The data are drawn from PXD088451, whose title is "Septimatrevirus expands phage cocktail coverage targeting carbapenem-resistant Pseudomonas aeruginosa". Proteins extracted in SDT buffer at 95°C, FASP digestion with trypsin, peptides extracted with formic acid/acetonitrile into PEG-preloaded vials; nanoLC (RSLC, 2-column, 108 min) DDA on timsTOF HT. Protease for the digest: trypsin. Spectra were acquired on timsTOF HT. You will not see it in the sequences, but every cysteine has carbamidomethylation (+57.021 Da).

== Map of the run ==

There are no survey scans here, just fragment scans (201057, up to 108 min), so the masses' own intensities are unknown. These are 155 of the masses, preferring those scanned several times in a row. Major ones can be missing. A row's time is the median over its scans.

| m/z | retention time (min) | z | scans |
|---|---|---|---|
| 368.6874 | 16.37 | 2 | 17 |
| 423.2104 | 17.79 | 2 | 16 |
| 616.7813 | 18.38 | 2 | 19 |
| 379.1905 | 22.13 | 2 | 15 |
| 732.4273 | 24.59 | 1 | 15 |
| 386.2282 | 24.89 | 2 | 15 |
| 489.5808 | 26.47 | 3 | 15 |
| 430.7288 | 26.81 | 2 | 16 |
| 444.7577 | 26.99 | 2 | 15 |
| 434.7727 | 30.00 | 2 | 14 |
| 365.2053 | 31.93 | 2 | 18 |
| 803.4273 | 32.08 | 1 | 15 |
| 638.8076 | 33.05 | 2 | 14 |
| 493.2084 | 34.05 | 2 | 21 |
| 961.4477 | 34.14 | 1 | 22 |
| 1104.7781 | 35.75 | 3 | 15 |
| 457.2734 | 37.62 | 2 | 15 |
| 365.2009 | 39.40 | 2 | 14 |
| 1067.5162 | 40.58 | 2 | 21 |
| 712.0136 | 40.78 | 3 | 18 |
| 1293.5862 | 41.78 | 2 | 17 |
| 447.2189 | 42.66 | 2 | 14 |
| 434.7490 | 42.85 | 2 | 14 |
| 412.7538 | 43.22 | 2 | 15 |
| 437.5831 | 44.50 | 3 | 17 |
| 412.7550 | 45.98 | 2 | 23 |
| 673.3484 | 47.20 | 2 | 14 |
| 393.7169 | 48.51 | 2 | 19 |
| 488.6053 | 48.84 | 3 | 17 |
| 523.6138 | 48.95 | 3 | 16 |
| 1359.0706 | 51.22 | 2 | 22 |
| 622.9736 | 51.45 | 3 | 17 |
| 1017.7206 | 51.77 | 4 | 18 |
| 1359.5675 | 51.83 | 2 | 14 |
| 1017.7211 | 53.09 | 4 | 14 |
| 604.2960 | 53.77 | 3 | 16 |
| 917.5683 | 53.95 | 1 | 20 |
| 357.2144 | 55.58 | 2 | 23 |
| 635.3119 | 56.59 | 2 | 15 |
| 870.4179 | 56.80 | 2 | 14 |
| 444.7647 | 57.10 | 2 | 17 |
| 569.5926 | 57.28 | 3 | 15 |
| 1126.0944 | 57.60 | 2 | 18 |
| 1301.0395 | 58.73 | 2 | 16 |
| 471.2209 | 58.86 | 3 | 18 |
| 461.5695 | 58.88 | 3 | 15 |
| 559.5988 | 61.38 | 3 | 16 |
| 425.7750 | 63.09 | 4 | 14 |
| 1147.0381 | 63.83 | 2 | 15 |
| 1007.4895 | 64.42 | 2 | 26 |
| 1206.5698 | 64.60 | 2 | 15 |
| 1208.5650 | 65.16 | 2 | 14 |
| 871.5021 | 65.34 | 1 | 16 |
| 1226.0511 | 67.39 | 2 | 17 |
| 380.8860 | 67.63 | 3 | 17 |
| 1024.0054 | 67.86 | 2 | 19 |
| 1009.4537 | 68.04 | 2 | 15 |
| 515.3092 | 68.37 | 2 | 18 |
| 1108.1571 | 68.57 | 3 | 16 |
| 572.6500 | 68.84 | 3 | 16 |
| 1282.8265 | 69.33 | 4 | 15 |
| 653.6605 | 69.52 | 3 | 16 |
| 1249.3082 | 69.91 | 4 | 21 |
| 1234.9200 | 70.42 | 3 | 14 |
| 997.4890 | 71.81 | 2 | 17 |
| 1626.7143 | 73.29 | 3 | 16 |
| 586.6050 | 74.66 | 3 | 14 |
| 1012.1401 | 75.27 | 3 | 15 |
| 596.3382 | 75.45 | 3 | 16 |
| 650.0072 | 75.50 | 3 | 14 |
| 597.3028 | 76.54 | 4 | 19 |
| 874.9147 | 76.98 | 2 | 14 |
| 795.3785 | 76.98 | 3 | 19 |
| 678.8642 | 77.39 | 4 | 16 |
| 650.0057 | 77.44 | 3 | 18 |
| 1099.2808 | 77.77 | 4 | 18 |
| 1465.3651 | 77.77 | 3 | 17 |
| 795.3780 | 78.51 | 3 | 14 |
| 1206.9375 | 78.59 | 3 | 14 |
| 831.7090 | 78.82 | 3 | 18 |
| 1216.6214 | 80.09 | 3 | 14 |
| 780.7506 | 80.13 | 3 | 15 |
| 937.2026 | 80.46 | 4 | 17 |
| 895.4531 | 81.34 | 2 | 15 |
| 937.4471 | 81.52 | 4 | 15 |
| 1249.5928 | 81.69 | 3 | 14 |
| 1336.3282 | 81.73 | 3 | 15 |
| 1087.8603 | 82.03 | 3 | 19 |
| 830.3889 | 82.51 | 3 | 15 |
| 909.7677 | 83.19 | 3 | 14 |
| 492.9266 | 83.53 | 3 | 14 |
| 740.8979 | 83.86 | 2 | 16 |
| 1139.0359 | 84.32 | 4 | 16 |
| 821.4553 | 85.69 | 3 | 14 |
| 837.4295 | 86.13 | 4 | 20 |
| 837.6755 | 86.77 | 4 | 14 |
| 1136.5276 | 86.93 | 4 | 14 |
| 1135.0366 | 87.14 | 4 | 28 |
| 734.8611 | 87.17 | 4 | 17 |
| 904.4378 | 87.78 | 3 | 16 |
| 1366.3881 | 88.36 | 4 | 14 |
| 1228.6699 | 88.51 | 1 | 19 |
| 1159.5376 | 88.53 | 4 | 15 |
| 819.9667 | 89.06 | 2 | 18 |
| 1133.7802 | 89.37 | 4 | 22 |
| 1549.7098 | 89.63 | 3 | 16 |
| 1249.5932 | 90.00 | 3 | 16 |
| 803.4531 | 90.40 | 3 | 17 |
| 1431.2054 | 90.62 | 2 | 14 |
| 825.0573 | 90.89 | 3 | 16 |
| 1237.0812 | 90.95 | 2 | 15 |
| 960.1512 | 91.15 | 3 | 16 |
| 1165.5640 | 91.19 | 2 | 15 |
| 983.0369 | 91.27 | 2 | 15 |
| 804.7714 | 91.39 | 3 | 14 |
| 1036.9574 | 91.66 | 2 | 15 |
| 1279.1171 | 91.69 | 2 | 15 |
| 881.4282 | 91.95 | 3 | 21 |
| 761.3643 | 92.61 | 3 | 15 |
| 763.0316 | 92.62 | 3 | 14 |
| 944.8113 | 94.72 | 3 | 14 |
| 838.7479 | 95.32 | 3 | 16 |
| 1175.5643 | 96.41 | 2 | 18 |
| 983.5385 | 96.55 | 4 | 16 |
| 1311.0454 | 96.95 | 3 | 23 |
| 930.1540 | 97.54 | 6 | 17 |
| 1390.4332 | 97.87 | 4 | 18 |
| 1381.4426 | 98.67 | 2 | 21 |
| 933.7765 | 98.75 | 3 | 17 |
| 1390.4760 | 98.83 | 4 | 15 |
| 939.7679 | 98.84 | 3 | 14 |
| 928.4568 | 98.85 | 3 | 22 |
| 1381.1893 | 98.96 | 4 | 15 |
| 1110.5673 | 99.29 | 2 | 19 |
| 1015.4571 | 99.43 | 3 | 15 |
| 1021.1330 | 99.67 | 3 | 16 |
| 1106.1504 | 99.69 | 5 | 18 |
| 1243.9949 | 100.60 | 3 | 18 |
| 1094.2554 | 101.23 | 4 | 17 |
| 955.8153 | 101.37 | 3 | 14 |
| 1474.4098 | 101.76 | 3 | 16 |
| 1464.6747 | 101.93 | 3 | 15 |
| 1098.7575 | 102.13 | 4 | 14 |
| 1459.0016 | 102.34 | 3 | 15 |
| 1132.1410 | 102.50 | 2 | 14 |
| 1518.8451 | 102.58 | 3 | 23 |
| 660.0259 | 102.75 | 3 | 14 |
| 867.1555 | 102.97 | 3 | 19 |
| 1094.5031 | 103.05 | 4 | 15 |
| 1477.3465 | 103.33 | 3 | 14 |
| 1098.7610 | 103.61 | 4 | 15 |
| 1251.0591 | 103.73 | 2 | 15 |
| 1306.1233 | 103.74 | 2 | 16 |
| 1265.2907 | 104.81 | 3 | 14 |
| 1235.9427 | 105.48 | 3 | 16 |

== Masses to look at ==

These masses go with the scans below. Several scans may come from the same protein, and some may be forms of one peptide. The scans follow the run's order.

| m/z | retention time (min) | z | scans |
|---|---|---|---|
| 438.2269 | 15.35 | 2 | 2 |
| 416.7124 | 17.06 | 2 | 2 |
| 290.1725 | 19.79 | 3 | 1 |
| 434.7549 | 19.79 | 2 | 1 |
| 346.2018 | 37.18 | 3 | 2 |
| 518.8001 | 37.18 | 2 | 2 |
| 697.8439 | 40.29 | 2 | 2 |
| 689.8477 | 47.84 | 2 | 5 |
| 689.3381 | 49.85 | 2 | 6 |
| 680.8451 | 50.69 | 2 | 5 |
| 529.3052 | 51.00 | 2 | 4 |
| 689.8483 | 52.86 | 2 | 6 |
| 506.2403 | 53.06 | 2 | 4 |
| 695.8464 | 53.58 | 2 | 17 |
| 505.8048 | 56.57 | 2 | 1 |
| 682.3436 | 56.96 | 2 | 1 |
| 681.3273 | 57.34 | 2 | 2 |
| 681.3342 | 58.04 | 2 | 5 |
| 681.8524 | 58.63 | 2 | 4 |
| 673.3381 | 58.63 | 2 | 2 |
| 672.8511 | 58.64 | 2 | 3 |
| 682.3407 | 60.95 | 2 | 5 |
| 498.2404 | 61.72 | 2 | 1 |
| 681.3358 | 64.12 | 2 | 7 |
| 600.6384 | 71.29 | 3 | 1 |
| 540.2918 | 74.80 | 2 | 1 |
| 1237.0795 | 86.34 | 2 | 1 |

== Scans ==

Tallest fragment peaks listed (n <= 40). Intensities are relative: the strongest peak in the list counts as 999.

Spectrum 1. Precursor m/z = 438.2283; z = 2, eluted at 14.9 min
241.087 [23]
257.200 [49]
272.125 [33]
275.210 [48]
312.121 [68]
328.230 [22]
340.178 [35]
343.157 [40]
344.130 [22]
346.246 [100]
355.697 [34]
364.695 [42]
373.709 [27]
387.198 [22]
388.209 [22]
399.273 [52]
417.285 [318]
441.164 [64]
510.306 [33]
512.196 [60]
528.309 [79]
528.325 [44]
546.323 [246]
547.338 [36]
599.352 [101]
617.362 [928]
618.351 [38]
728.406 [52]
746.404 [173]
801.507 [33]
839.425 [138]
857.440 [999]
Peptide candidates:
* EEAEAAKK: 0.99
Peaks accounted for: 275.210: y2; 346.246: y3; 417.285: y4; 546.323: y5; 617.362: y6; 746.404: y7; 373.709: y7 2+; 257.200: y2-H2O; 399.273: y4-H2O; 528.309: y5-H2O; 599.352: y6-H2O; 728.406: y7-H2O; 364.695: y7-H2O 2+; 241.087: b2-H2O; 312.121: b3-H2O; 441.164: b4-H2O; 512.196: b5-H2O; 272.125: int. AEA

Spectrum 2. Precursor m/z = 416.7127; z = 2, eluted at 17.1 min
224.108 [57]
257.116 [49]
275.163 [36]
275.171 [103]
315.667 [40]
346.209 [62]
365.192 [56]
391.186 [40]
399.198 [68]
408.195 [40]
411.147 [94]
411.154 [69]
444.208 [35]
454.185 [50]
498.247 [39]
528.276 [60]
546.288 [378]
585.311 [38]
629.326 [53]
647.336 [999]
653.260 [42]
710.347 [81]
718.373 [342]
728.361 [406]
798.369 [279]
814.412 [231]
Peptide candidates:
* NATEAAAGK: 0.95
Peaks accounted for: 275.171: y3; 346.209: y4; 546.288: y6; 647.336: y7; 718.373: y8; 528.276: y6-H2O; 629.326: y7-H2O; 408.195: precursor-NH3 2+

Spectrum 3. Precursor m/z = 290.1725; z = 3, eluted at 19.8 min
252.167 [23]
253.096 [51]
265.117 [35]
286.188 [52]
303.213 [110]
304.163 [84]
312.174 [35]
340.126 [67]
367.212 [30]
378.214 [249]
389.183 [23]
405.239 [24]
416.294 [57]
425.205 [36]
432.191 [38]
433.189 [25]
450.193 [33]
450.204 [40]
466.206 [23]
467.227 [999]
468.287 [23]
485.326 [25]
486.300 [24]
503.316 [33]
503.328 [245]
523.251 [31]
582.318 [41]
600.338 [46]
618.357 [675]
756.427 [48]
Peptide candidates:
* IHDSLKR: 0.99
Peaks accounted for: 303.213: y2; 416.294: y3; 503.328: y4; 252.167: y4 2+; 618.357: y5; 378.214: y6 2+; 286.188: y2-NH3; 485.326: y4-H2O; 486.300: y4-NH3; 600.338: y5-H2O; 340.126: int. HDS

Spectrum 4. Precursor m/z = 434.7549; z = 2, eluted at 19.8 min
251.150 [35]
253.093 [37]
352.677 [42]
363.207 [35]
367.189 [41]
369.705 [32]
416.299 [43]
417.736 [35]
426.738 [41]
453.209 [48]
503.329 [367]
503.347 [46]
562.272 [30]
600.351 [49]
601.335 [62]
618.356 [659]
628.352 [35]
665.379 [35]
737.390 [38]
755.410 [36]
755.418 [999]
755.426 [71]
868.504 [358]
The same neutral mass as scan 3, in a different charge state and at about the same time. The peaks in common include that scan's y3, y4 and y5.
Peptide candidates:
* IHDSLKR: 0.98
Peaks accounted for: 416.299: y3; 503.329: y4; 618.356: y5; 755.418: y6; 251.150: b2; 453.209: b4; 600.351: y5-H2O; 601.335: y5-NH3; 868.504: precursor; 253.093: int. HD

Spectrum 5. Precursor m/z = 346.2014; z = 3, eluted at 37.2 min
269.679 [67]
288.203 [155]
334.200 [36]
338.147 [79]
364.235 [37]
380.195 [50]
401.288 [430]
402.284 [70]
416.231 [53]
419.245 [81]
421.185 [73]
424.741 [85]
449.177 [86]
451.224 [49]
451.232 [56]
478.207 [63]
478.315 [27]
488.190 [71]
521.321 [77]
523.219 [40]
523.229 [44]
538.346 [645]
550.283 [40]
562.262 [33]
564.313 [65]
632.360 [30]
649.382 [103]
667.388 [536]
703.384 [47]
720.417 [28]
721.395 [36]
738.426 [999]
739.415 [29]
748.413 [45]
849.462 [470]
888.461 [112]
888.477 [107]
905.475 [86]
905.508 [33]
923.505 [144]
Peptide candidates:
* LGQAEHLIR: 0.99
Peaks accounted for: 288.203: y2; 401.288: y3; 538.346: y4; 269.679: y4 2+; 667.388: y5; 334.200: y5 2+; 738.426: y6; 923.505: y8; 521.321: y4-NH3; 649.382: y5-H2O; 720.417: y6-H2O; 721.395: y6-NH3; 849.462: y7-NH3; 424.741: y7-H2O 2+; 338.147: int. AEH; 364.235: int. HLI; 380.195: int. EHL; 451.232: int. AEHL

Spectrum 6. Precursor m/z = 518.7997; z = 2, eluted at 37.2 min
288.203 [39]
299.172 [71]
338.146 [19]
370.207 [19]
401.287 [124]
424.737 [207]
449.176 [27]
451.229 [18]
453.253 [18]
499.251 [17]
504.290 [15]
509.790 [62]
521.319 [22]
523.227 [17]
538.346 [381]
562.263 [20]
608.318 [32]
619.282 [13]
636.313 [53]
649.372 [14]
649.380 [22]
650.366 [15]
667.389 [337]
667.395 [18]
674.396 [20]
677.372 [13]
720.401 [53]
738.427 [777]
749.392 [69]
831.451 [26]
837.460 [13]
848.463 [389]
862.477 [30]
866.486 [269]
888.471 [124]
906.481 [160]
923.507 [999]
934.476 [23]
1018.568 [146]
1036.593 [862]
The same neutral mass as scan 5, at another charge and at about the same time. Recurring here: that scan's y2, y3, y4, y5, y6 and y8.
Peptide candidates:
* LGQAEHLIR: 0.99
Peaks accounted for: 288.203: y2; 401.287: y3; 538.346: y4; 667.389: y5; 738.427: y6; 866.486: y7; 923.507: y8; 299.172: b3; 370.207: b4; 499.251: b5; 636.313: b6; 749.392: b7; 862.477: b8; 521.319: y4-NH3; 649.380: y5-H2O; 650.366: y5-NH3; 424.737: y7-H2O 2+; 906.481: y8-NH3; 453.253: y8-H2O 2+; 619.282: b6-NH3; 608.318: a6; 509.790: precursor-H2O 2+; 1036.593: precursor; 338.146: int. AEH; 451.229: int. AEHL

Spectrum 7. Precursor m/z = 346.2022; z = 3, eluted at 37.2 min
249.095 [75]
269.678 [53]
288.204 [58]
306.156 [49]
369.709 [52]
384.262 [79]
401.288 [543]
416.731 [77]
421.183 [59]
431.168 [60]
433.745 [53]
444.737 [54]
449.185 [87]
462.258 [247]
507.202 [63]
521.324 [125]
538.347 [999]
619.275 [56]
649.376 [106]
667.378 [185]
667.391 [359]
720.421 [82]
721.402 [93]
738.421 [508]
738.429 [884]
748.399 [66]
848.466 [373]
Same neutral mass as scan 6, in a different charge state and at about the same time. Recurring here: scan 6's y2, y3, y4, y5 and y6.
Peptide candidates:
* LGQAEHLIR: 0.99
Peaks accounted for: 288.204: y2; 401.288: y3; 538.347: y4; 269.678: y4 2+; 667.391: y5; 738.429: y6; 433.745: y7 2+; 462.258: y8 2+; 384.262: y3-NH3; 521.324: y4-NH3; 649.376: y5-H2O; 720.421: y6-H2O; 721.402: y6-NH3

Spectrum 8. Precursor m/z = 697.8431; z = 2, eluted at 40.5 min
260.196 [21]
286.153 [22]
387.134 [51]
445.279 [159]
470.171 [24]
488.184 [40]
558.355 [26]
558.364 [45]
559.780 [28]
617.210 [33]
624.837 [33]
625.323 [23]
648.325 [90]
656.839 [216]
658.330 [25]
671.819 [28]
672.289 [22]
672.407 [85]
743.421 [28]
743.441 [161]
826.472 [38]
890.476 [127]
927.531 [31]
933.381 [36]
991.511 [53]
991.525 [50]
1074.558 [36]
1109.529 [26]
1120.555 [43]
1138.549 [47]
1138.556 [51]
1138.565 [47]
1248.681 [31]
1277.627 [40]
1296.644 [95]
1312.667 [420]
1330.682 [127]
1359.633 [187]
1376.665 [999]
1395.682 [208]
Peptide candidates:
* QQM(ox)TM(ox)ANIGAGLK: 0.99
Peaks accounted for: 260.196: y2; 445.279: y5; 558.364: y6; 672.407: y7; 743.441: y8; 890.476: y9; 991.525: y10; 1138.556: y11; 927.531: y10-CH4SO; 1074.558: y11-CH4SO; 1120.555: y11-H2O; 387.134: b3-NH3; 488.184: b4-NH3; 933.381: b8-NH3

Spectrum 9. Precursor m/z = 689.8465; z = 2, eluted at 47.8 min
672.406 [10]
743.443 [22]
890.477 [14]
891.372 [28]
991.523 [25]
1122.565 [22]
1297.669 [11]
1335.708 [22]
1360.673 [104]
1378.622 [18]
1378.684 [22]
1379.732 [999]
Relative to scan 8, this peptide measures about 15.99 Da lighter. Shared peaks include scan 8's y7, y8, y9 and y10. Moved by the same mass: that scan's y11 to 1122.565.
Peptide candidates:
* QQMTM(ox)ANIGAGLK: 0.90
Peaks accounted for: 672.406: y7; 743.443: y8; 890.477: y9; 991.523: y10; 1122.565: y11; 1378.684: precursor

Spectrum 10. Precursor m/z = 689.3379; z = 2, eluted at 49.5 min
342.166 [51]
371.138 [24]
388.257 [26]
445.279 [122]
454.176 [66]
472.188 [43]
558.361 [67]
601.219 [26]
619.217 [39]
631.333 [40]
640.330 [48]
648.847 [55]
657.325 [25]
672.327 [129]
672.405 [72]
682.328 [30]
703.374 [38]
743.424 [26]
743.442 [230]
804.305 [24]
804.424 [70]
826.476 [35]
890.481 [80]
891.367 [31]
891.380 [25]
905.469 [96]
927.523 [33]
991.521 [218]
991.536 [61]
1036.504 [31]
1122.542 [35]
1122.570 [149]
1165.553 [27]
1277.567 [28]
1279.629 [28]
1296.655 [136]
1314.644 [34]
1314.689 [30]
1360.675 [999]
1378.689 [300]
Against scan 9, this peptide measures about 1.02 Da lighter. The peaks in common include that scan's y7, y8, y9 and y10.
Peptide candidates:
* (pyro)-QQM(ox)TM(ox)ANIGAGLK: 0.90
Peaks accounted for: 388.257: y4; 445.279: y5; 558.361: y6; 672.405: y7; 743.442: y8; 890.481: y9; 991.521: y10; 826.476: y9-CH4SO; 927.523: y10-CH4SO

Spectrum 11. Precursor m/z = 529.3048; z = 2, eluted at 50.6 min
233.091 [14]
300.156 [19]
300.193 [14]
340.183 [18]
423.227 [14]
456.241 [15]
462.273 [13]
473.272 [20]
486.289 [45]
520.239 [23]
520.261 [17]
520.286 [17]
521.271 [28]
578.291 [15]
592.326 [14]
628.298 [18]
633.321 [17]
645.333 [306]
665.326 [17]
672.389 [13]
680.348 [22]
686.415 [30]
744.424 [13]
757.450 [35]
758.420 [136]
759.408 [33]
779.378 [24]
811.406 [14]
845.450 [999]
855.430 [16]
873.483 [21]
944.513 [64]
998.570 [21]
Peptide candidates:
* LVSIDNIQR: 0.85
* none of these: 0.15
Peaks accounted for: 645.333: y5; 758.420: y6; 845.450: y7; 423.227: y7 2+; 944.513: y8; 300.193: b3; 628.298: y5-NH3

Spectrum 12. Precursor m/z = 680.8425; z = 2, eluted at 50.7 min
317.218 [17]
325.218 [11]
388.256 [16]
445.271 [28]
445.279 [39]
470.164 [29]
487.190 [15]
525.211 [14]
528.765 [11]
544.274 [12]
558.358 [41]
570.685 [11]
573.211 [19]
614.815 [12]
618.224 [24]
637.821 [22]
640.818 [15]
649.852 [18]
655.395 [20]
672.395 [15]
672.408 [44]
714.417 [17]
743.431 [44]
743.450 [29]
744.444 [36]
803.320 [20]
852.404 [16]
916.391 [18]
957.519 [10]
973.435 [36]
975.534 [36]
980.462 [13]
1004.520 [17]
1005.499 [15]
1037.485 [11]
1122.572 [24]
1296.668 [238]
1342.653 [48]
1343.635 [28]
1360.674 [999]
Peptide candidates: no peptide assigned

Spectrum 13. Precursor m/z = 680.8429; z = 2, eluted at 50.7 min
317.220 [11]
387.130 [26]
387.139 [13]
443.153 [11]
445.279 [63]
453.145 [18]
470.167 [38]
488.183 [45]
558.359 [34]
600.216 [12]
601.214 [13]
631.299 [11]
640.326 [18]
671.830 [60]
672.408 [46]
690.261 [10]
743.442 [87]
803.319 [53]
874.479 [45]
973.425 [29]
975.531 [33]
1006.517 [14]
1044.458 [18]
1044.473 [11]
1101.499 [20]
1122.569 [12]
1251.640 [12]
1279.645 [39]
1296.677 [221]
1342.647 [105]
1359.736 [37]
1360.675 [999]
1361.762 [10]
Peptide candidates: no confident match

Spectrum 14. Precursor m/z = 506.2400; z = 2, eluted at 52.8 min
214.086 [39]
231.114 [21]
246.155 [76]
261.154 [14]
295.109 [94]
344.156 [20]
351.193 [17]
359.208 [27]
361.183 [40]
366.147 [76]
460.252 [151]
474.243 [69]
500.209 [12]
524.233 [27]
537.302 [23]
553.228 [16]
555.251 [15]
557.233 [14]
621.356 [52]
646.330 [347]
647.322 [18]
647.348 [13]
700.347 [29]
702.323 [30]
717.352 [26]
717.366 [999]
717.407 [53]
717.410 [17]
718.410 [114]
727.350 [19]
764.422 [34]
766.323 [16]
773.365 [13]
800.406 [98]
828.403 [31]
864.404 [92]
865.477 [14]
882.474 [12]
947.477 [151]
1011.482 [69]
Peptide candidates:
* FM(ox)AWVDAR: 0.99
Peaks accounted for: 246.155: y2; 361.183: y3; 460.252: y4; 646.330: y5; 717.366: y6; 864.404: y7; 295.109: b2; 366.147: b3; 766.323: b6; 344.156: y3-NH3; 700.347: y6-NH3; 800.406: y7-CH4SO; 231.114: b2-CH4SO; 702.323: b6-CH4SO; 773.365: b7-CH4SO; 474.243: precursor-CH4SO 2+

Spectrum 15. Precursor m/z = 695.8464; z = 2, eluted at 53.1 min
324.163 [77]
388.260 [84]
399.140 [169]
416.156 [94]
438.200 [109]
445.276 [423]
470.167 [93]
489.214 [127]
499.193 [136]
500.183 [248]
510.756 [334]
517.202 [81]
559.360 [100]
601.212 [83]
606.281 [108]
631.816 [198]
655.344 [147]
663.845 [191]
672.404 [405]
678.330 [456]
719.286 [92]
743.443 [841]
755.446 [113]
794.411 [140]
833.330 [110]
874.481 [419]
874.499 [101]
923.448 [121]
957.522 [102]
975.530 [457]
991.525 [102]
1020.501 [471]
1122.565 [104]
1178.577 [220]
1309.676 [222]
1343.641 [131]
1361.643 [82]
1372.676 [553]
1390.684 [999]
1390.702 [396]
Relative to scan 8, this peptide measures about 3.99 Da lighter. Recurring here: that scan's y5, y7 and y8.
Peptide candidates:
* (fo)-QQMTMANIGAGLK: 0.60
* none of these: 0.40
Peaks accounted for: 388.260: y4; 445.276: y5; 672.404: y7; 743.443: y8; 874.481: y9; 975.530: y10; 416.156: b3; 517.202: b4; 719.286: b6; 833.330: b7; 957.522: y10-H2O; 399.140: b3-NH3; 499.193: b4-H2O; 500.183: b4-NH3; 489.214: a4; 1390.684: precursor

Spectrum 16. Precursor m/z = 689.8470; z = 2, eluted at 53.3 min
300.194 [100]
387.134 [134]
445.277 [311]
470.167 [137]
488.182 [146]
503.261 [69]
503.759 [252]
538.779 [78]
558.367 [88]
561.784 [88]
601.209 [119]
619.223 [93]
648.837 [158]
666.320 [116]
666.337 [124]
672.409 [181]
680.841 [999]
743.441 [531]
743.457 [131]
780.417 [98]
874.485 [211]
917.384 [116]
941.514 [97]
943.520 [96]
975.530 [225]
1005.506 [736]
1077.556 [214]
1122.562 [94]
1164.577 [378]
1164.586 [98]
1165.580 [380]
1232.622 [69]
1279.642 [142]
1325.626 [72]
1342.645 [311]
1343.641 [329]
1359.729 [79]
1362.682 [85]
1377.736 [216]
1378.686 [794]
The same precursor as scan 9, but 5 min later. A modification may sit on another residue here, which would move the fragments between the two sites. Recurring here: that scan's y7, y8 and y11.
Peptide candidates:
* QQM(ox)TMANIGAGLK: 0.99
Peaks accounted for: 445.277: y5; 558.367: y6; 672.409: y7; 743.441: y8; 874.485: y9; 975.530: y10; 1122.562: y11; 561.784: y11 2+; 300.194: y3-NH3; 1232.622: y12-H2O; 387.134: b3-NH3; 488.182: b4-NH3; 619.223: b5-NH3; 917.384: b8-NH3; 680.841: precursor-H2O 2+; 1378.686: precursor

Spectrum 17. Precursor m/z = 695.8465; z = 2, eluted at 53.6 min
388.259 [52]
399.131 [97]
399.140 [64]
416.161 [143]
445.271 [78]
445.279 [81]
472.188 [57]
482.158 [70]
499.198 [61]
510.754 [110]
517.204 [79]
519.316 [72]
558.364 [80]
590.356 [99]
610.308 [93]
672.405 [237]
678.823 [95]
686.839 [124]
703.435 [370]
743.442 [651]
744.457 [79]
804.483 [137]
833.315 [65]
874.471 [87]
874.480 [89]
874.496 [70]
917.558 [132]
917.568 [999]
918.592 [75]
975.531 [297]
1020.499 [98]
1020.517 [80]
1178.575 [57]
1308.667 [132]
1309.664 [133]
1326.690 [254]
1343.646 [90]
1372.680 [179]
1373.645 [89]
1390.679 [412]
Against scan 8, the neutral mass is about 3.99 Da lighter. Shared peaks include that scan's y5, y6, y7 and y8.
Peptide candidates:
* (fo)-QQMTMANIGAGLK: 0.85
* none of these: 0.15
Peaks accounted for: 388.259: y4; 445.279: y5; 558.364: y6; 672.405: y7; 743.442: y8; 874.480: y9; 975.531: y10; 416.161: b3; 517.204: b4; 833.315: b7; 399.131: b3-NH3; 499.198: b4-H2O; 686.839: precursor-H2O 2+; 1390.679: precursor

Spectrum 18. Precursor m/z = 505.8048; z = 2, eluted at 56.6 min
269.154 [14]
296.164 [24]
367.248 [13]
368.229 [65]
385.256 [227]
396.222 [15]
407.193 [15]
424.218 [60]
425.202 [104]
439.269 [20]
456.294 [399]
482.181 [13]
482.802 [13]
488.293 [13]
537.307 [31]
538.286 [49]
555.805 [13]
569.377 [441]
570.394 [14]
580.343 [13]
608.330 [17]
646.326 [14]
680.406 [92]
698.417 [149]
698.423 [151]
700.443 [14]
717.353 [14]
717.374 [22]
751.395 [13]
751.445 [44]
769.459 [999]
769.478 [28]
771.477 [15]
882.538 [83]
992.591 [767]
Peptide candidates:
* QIAELAPLR: 0.99
Peaks accounted for: 385.256: y3; 456.294: y4; 569.377: y5; 698.417: y6; 769.459: y7; 882.538: y8; 367.248: y3-H2O; 368.229: y3-NH3; 439.269: y4-NH3; 680.406: y6-H2O; 751.445: y7-H2O; 296.164: b3-NH3; 424.218: b4-H2O; 425.202: b4-NH3; 537.307: b5-H2O; 538.286: b5-NH3; 608.330: b6-H2O

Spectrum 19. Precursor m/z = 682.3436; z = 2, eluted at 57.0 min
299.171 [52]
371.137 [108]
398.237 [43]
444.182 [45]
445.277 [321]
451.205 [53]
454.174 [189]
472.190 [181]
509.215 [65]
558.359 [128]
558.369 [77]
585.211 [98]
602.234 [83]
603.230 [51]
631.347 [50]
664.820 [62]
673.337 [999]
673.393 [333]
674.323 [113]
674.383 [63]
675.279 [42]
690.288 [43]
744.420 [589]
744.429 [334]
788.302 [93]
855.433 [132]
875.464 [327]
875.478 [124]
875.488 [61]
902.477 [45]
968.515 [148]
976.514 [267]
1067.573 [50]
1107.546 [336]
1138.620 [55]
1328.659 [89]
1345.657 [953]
Against scan 9, the neutral mass is about 15.01 Da lighter. Shifted by that mass: that scan's y9 to 875.464, y10 to 976.514, y11 to 1107.546.
Peptide candidates:
* QQMTMAN(deam)IGAGLK: 0.99
Peaks accounted for: 445.277: y5; 558.359: y6; 673.393: y7; 744.429: y8; 875.464: y9; 976.514: y10; 1107.546: y11; 371.137: b3-NH3; 472.190: b4-NH3; 602.234: b5-H2O; 603.230: b5-NH3; 788.302: b7-H2O; 673.337: precursor-H2O 2+; 299.171: int. IGAG

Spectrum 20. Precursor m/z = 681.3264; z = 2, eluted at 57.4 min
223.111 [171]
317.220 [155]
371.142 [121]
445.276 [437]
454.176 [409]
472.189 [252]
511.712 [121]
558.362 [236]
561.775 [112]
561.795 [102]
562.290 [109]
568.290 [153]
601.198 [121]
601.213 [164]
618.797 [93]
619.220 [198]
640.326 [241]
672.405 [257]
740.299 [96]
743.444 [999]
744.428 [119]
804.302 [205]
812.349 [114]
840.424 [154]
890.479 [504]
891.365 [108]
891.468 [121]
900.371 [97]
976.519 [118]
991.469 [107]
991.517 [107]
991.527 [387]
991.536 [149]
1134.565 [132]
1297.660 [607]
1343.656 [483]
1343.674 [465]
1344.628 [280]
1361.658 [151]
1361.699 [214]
Relative to scan 10, this peptide measures about 16.02 Da lighter. Shared peaks include that scan's y5, y6, y7, y8, y9 and y10.
Peptide candidates:
* (pyro)-QQMTM(ox)ANIGAGLK: 0.90
Peaks accounted for: 317.220: y3; 445.276: y5; 558.362: y6; 672.405: y7; 743.444: y8; 890.479: y9; 991.527: y10; 561.795: y11 2+; 371.142: b3; 472.189: b4; 619.220: b5; 804.302: b7; 454.176: b4-H2O; 601.213: b5-H2O; 900.371: b8-NH3; 1361.658: precursor

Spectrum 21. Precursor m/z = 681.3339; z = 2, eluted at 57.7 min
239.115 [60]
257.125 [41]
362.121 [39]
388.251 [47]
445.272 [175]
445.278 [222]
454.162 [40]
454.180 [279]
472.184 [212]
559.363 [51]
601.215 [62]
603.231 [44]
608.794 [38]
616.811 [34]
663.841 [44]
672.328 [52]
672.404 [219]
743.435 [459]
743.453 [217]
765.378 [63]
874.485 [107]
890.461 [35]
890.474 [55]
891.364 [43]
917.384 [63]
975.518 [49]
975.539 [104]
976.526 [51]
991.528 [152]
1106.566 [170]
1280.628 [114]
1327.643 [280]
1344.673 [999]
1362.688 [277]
The same precursor as scan 20 and at about the same time. Shared peaks include that scan's b4, y5, y7, y8, y9 and y10.
Peptide candidates:
* (pyro)-QQMTM(ox)ANIGAGLK: 0.98
Peaks accounted for: 388.251: y4; 445.278: y5; 672.404: y7; 743.435: y8; 890.474: y9; 991.528: y10; 472.184: b4; 917.384: b8; 616.811: y12-H2O 2+; 454.180: b4-H2O; 601.215: b5-H2O; 672.328: precursor-H2O 2+

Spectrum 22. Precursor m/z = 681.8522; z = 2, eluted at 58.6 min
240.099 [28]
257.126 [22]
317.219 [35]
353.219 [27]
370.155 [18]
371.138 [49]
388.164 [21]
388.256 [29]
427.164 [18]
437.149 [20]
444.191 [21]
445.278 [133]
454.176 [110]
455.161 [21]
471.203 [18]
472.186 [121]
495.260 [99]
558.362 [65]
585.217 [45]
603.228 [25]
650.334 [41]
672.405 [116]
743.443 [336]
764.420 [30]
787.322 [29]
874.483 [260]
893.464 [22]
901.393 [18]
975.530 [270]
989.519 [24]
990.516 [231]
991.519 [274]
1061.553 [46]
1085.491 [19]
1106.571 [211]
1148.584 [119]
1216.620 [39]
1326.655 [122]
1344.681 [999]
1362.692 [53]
Relative to scan 19, this peptide measures about 0.98 Da lighter. The peaks in common include that scan's y5 and y6. Moved by the same mass: scan 19's y7 to 672.405, y8 to 743.443, y9 to 874.483, y10 to 975.530, y11 to 1106.571.
Peptide candidates:
* QQMTMANIGAGLK: 0.99
Peaks accounted for: 317.219: y3; 388.256: y4; 445.278: y5; 558.362: y6; 672.405: y7; 743.443: y8; 874.483: y9; 975.530: y10; 1106.571: y11; 257.126: b2; 388.164: b3; 1216.620: y12-H2O; 240.099: b2-NH3; 370.155: b3-H2O; 371.138: b3-NH3; 471.203: b4-H2O; 472.186: b4-NH3; 603.228: b5-NH3; 787.322: b7-H2O; 901.393: b8-NH3; 1085.491: b11-H2O; 1362.692: precursor

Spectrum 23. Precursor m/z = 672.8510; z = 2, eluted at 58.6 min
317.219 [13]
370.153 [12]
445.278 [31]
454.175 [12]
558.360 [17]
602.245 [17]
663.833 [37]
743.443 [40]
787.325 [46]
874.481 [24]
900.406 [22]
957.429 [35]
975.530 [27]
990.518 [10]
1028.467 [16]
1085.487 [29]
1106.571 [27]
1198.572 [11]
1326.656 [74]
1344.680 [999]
Peptide candidates: not identified

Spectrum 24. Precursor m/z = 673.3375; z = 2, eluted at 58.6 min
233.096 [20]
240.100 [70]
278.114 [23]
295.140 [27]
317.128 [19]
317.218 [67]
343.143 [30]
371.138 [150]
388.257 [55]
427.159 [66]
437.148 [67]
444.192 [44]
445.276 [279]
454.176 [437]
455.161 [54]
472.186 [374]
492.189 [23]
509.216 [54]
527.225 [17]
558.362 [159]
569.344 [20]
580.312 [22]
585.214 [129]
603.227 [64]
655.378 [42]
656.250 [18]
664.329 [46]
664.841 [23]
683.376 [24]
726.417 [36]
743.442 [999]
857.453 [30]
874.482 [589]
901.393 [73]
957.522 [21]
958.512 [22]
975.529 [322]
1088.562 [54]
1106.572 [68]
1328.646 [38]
Relative to scan 20, this peptide measures about 15.98 Da lighter. Recurring here: scan 20's b3, b4, y3, y5, y6 and y8. Moved by the same mass: scan 20's y9 to 874.482, y10 to 975.529.
Peptide candidates:
* (pyro)-QQMTMANIGAGLK: 0.99
Peaks accounted for: 317.218: y3; 388.257: y4; 445.276: y5; 558.362: y6; 743.442: y8; 874.482: y9; 975.529: y10; 1106.572: y11; 240.100: b2; 371.138: b3; 472.186: b4; 603.227: b5; 901.393: b8; 655.378: y7-NH3; 726.417: y8-NH3; 857.453: y9-NH3; 957.522: y10-H2O; 958.512: y10-NH3; 1088.562: y11-H2O; 454.176: b4-H2O; 455.161: b4-NH3; 585.214: b5-H2O; 656.250: b6-H2O; 343.143: a3; 444.192: a4; 664.329: precursor-H2O 2+; 233.096: int. MT; 317.128: int. MAN

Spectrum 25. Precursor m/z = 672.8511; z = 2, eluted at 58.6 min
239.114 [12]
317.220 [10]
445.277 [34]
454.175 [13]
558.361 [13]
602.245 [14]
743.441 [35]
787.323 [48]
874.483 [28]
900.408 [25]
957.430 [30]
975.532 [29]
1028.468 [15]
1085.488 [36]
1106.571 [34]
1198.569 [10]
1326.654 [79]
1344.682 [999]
Peptide candidates: no confident match

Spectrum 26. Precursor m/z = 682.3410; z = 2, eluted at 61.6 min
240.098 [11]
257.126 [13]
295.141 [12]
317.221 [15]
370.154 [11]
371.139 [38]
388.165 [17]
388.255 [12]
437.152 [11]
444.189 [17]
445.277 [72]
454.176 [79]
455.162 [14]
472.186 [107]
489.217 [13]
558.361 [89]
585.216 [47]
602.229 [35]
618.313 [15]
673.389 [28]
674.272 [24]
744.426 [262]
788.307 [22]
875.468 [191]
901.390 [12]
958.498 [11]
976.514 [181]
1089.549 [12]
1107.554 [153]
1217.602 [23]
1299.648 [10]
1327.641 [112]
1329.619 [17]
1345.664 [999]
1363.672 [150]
Same precursor as scan 19, but 5 min later. Recurring here: scan 19's y5, y6, y7, y8, y9, y10 and y11.
Peptide candidates:
* QQMTMAN(deam)IGAGLK: 0.99
Peaks accounted for: 317.221: y3; 388.255: y4; 445.277: y5; 558.361: y6; 673.389: y7; 744.426: y8; 875.468: y9; 976.514: y10; 1107.554: y11; 618.313: y12 2+; 257.126: b2; 388.165: b3; 489.217: b4; 958.498: y10-H2O; 1089.549: y11-H2O; 1217.602: y12-H2O; 240.098: b2-NH3; 370.154: b3-H2O; 371.139: b3-NH3; 472.186: b4-NH3; 788.307: b7-H2O; 901.390: b8-H2O; 1363.672: precursor

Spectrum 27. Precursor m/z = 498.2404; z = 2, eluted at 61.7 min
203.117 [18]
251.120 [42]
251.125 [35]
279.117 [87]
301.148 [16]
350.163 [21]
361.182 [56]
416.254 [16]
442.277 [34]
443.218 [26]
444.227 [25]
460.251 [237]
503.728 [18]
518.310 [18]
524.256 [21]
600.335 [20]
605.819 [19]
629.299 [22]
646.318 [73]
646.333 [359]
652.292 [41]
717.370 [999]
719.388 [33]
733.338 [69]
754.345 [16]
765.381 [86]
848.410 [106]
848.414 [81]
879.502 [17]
Compared with scan 14, the neutral mass is about 16.00 Da lighter. Shared peaks include that scan's y3, y4, y5 and y6. Moved by the same mass: scan 14's b2 to 279.117, y7 to 848.410.
Peptide candidates:
* FMAWVDAR: 0.99
Peaks accounted for: 361.182: y3; 460.251: y4; 646.333: y5; 717.370: y6; 848.410: y7; 279.117: b2; 629.299: y5-NH3; 251.120: a2

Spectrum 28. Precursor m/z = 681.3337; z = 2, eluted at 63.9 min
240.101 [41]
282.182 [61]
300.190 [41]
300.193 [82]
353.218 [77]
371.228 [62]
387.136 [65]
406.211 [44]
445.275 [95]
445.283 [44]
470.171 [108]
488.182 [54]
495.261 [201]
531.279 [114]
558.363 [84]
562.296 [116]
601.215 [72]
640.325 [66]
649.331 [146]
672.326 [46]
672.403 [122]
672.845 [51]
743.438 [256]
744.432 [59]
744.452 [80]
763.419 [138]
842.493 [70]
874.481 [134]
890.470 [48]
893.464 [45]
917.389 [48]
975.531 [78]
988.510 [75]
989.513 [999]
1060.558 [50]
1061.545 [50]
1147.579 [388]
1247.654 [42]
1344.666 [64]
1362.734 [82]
The same precursor as scan 21, but 6 min later. A modification may sit on another residue here, which would move the fragments between the two sites. The peaks in common include that scan's b8, y5, y7 and y8.
Peptide candidates:
* (pyro)-QQM(ox)TMANIGAGLK: 0.99
Peaks accounted for: 445.275: y5; 558.363: y6; 672.403: y7; 743.438: y8; 874.481: y9; 975.531: y10; 240.101: b2; 387.136: b3; 488.182: b4; 917.389: b8; 300.193: y3-NH3; 371.228: y4-NH3; 470.171: b4-H2O; 601.215: b5-H2O; 649.331: precursor-CH4SO 2+; 672.326: precursor-H2O 2+

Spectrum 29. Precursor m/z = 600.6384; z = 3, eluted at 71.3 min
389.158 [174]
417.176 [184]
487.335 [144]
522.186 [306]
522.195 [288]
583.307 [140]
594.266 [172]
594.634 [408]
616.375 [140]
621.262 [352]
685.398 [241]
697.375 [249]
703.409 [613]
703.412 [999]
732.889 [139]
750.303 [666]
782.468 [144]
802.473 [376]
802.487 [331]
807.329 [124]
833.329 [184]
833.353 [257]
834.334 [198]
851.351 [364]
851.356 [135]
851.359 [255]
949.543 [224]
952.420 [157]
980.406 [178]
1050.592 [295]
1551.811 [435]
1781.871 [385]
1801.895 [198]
Peptide candidates:
* (pyro)-QHSADVETFVSEAIKR: 0.99
Peaks accounted for: 487.335: y4; 616.375: y5; 703.409: y6; 802.473: y7; 949.543: y8; 1050.592: y9; 697.375: y12 2+; 732.889: y13 2+; 1551.811: y14; 522.195: b5; 621.262: b6; 750.303: b7; 851.351: b8; 685.398: y6-H2O; 389.158: b4-H2O; 834.334: b8-NH3; 417.176: b8-H2O 2+; 980.406: b9-H2O; 594.634: precursor-H2O 3+

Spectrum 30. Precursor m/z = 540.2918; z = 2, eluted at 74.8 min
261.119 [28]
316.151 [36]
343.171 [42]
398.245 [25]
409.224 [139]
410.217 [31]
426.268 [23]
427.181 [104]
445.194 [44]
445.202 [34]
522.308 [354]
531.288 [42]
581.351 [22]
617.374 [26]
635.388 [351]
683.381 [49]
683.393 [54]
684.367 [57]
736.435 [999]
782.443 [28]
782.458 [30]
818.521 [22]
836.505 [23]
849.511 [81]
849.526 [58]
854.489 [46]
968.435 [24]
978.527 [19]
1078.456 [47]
Peptide candidates:
* DDITILSFR: 0.99
Peaks accounted for: 409.224: y3; 522.308: y4; 635.388: y5; 736.435: y6; 849.526: y7; 445.194: b4; 617.374: y5-H2O; 427.181: b4-H2O; 316.151: a3; 531.288: precursor-H2O 2+

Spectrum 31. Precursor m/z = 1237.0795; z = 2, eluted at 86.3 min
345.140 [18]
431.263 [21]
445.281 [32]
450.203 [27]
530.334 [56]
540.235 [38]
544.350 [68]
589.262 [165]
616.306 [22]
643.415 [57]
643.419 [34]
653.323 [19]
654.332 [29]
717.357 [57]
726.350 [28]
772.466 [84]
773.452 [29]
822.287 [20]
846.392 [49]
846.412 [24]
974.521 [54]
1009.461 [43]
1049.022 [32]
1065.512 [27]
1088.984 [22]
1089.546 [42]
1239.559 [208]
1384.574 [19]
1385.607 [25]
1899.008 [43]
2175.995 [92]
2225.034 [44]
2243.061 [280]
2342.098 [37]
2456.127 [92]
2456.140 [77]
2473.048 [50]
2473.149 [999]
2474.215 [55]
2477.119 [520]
Peptide candidates: unassigned

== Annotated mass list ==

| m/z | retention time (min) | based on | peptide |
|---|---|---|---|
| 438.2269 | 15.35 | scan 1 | EEAEAAKK |
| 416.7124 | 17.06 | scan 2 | NATEAAAGK |
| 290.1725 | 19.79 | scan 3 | IHDSLKR |
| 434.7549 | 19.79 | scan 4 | IHDSLKR |
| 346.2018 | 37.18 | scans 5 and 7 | LGQAEHLIR |
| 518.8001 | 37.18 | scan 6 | LGQAEHLIR |
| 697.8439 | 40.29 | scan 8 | QQM(ox)TM(ox)ANIGAGLK |
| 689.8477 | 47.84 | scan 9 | QQMTM(ox)ANIGAGLK |
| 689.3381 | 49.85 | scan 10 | (pyro)-QQM(ox)TM(ox)ANIGAGLK |
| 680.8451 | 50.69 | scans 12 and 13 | no label |
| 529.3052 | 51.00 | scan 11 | LVSIDNIQR |
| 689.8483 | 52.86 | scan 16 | QQM(ox)TMANIGAGLK |
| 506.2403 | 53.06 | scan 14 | FM(ox)AWVDAR |
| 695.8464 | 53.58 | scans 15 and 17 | (fo)-QQMTMANIGAGLK |
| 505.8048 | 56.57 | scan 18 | QIAELAPLR |
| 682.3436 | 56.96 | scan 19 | QQMTMAN(deam)IGAGLK |
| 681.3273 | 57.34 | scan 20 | (pyro)-QQMTM(ox)ANIGAGLK |
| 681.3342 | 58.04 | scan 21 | (pyro)-QQMTM(ox)ANIGAGLK |
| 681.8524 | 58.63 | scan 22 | QQMTMANIGAGLK |
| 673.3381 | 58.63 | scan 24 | (pyro)-QQMTMANIGAGLK |
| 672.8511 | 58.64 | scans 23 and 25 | no label |
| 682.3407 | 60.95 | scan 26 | QQMTMAN(deam)IGAGLK |
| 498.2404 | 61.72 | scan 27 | FMAWVDAR |
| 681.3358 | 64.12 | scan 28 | (pyro)-QQM(ox)TMANIGAGLK |
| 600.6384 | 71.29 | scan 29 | (pyro)-QHSADVETFVSEAIKR |
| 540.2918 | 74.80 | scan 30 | DDITILSFR |
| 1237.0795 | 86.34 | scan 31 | no label |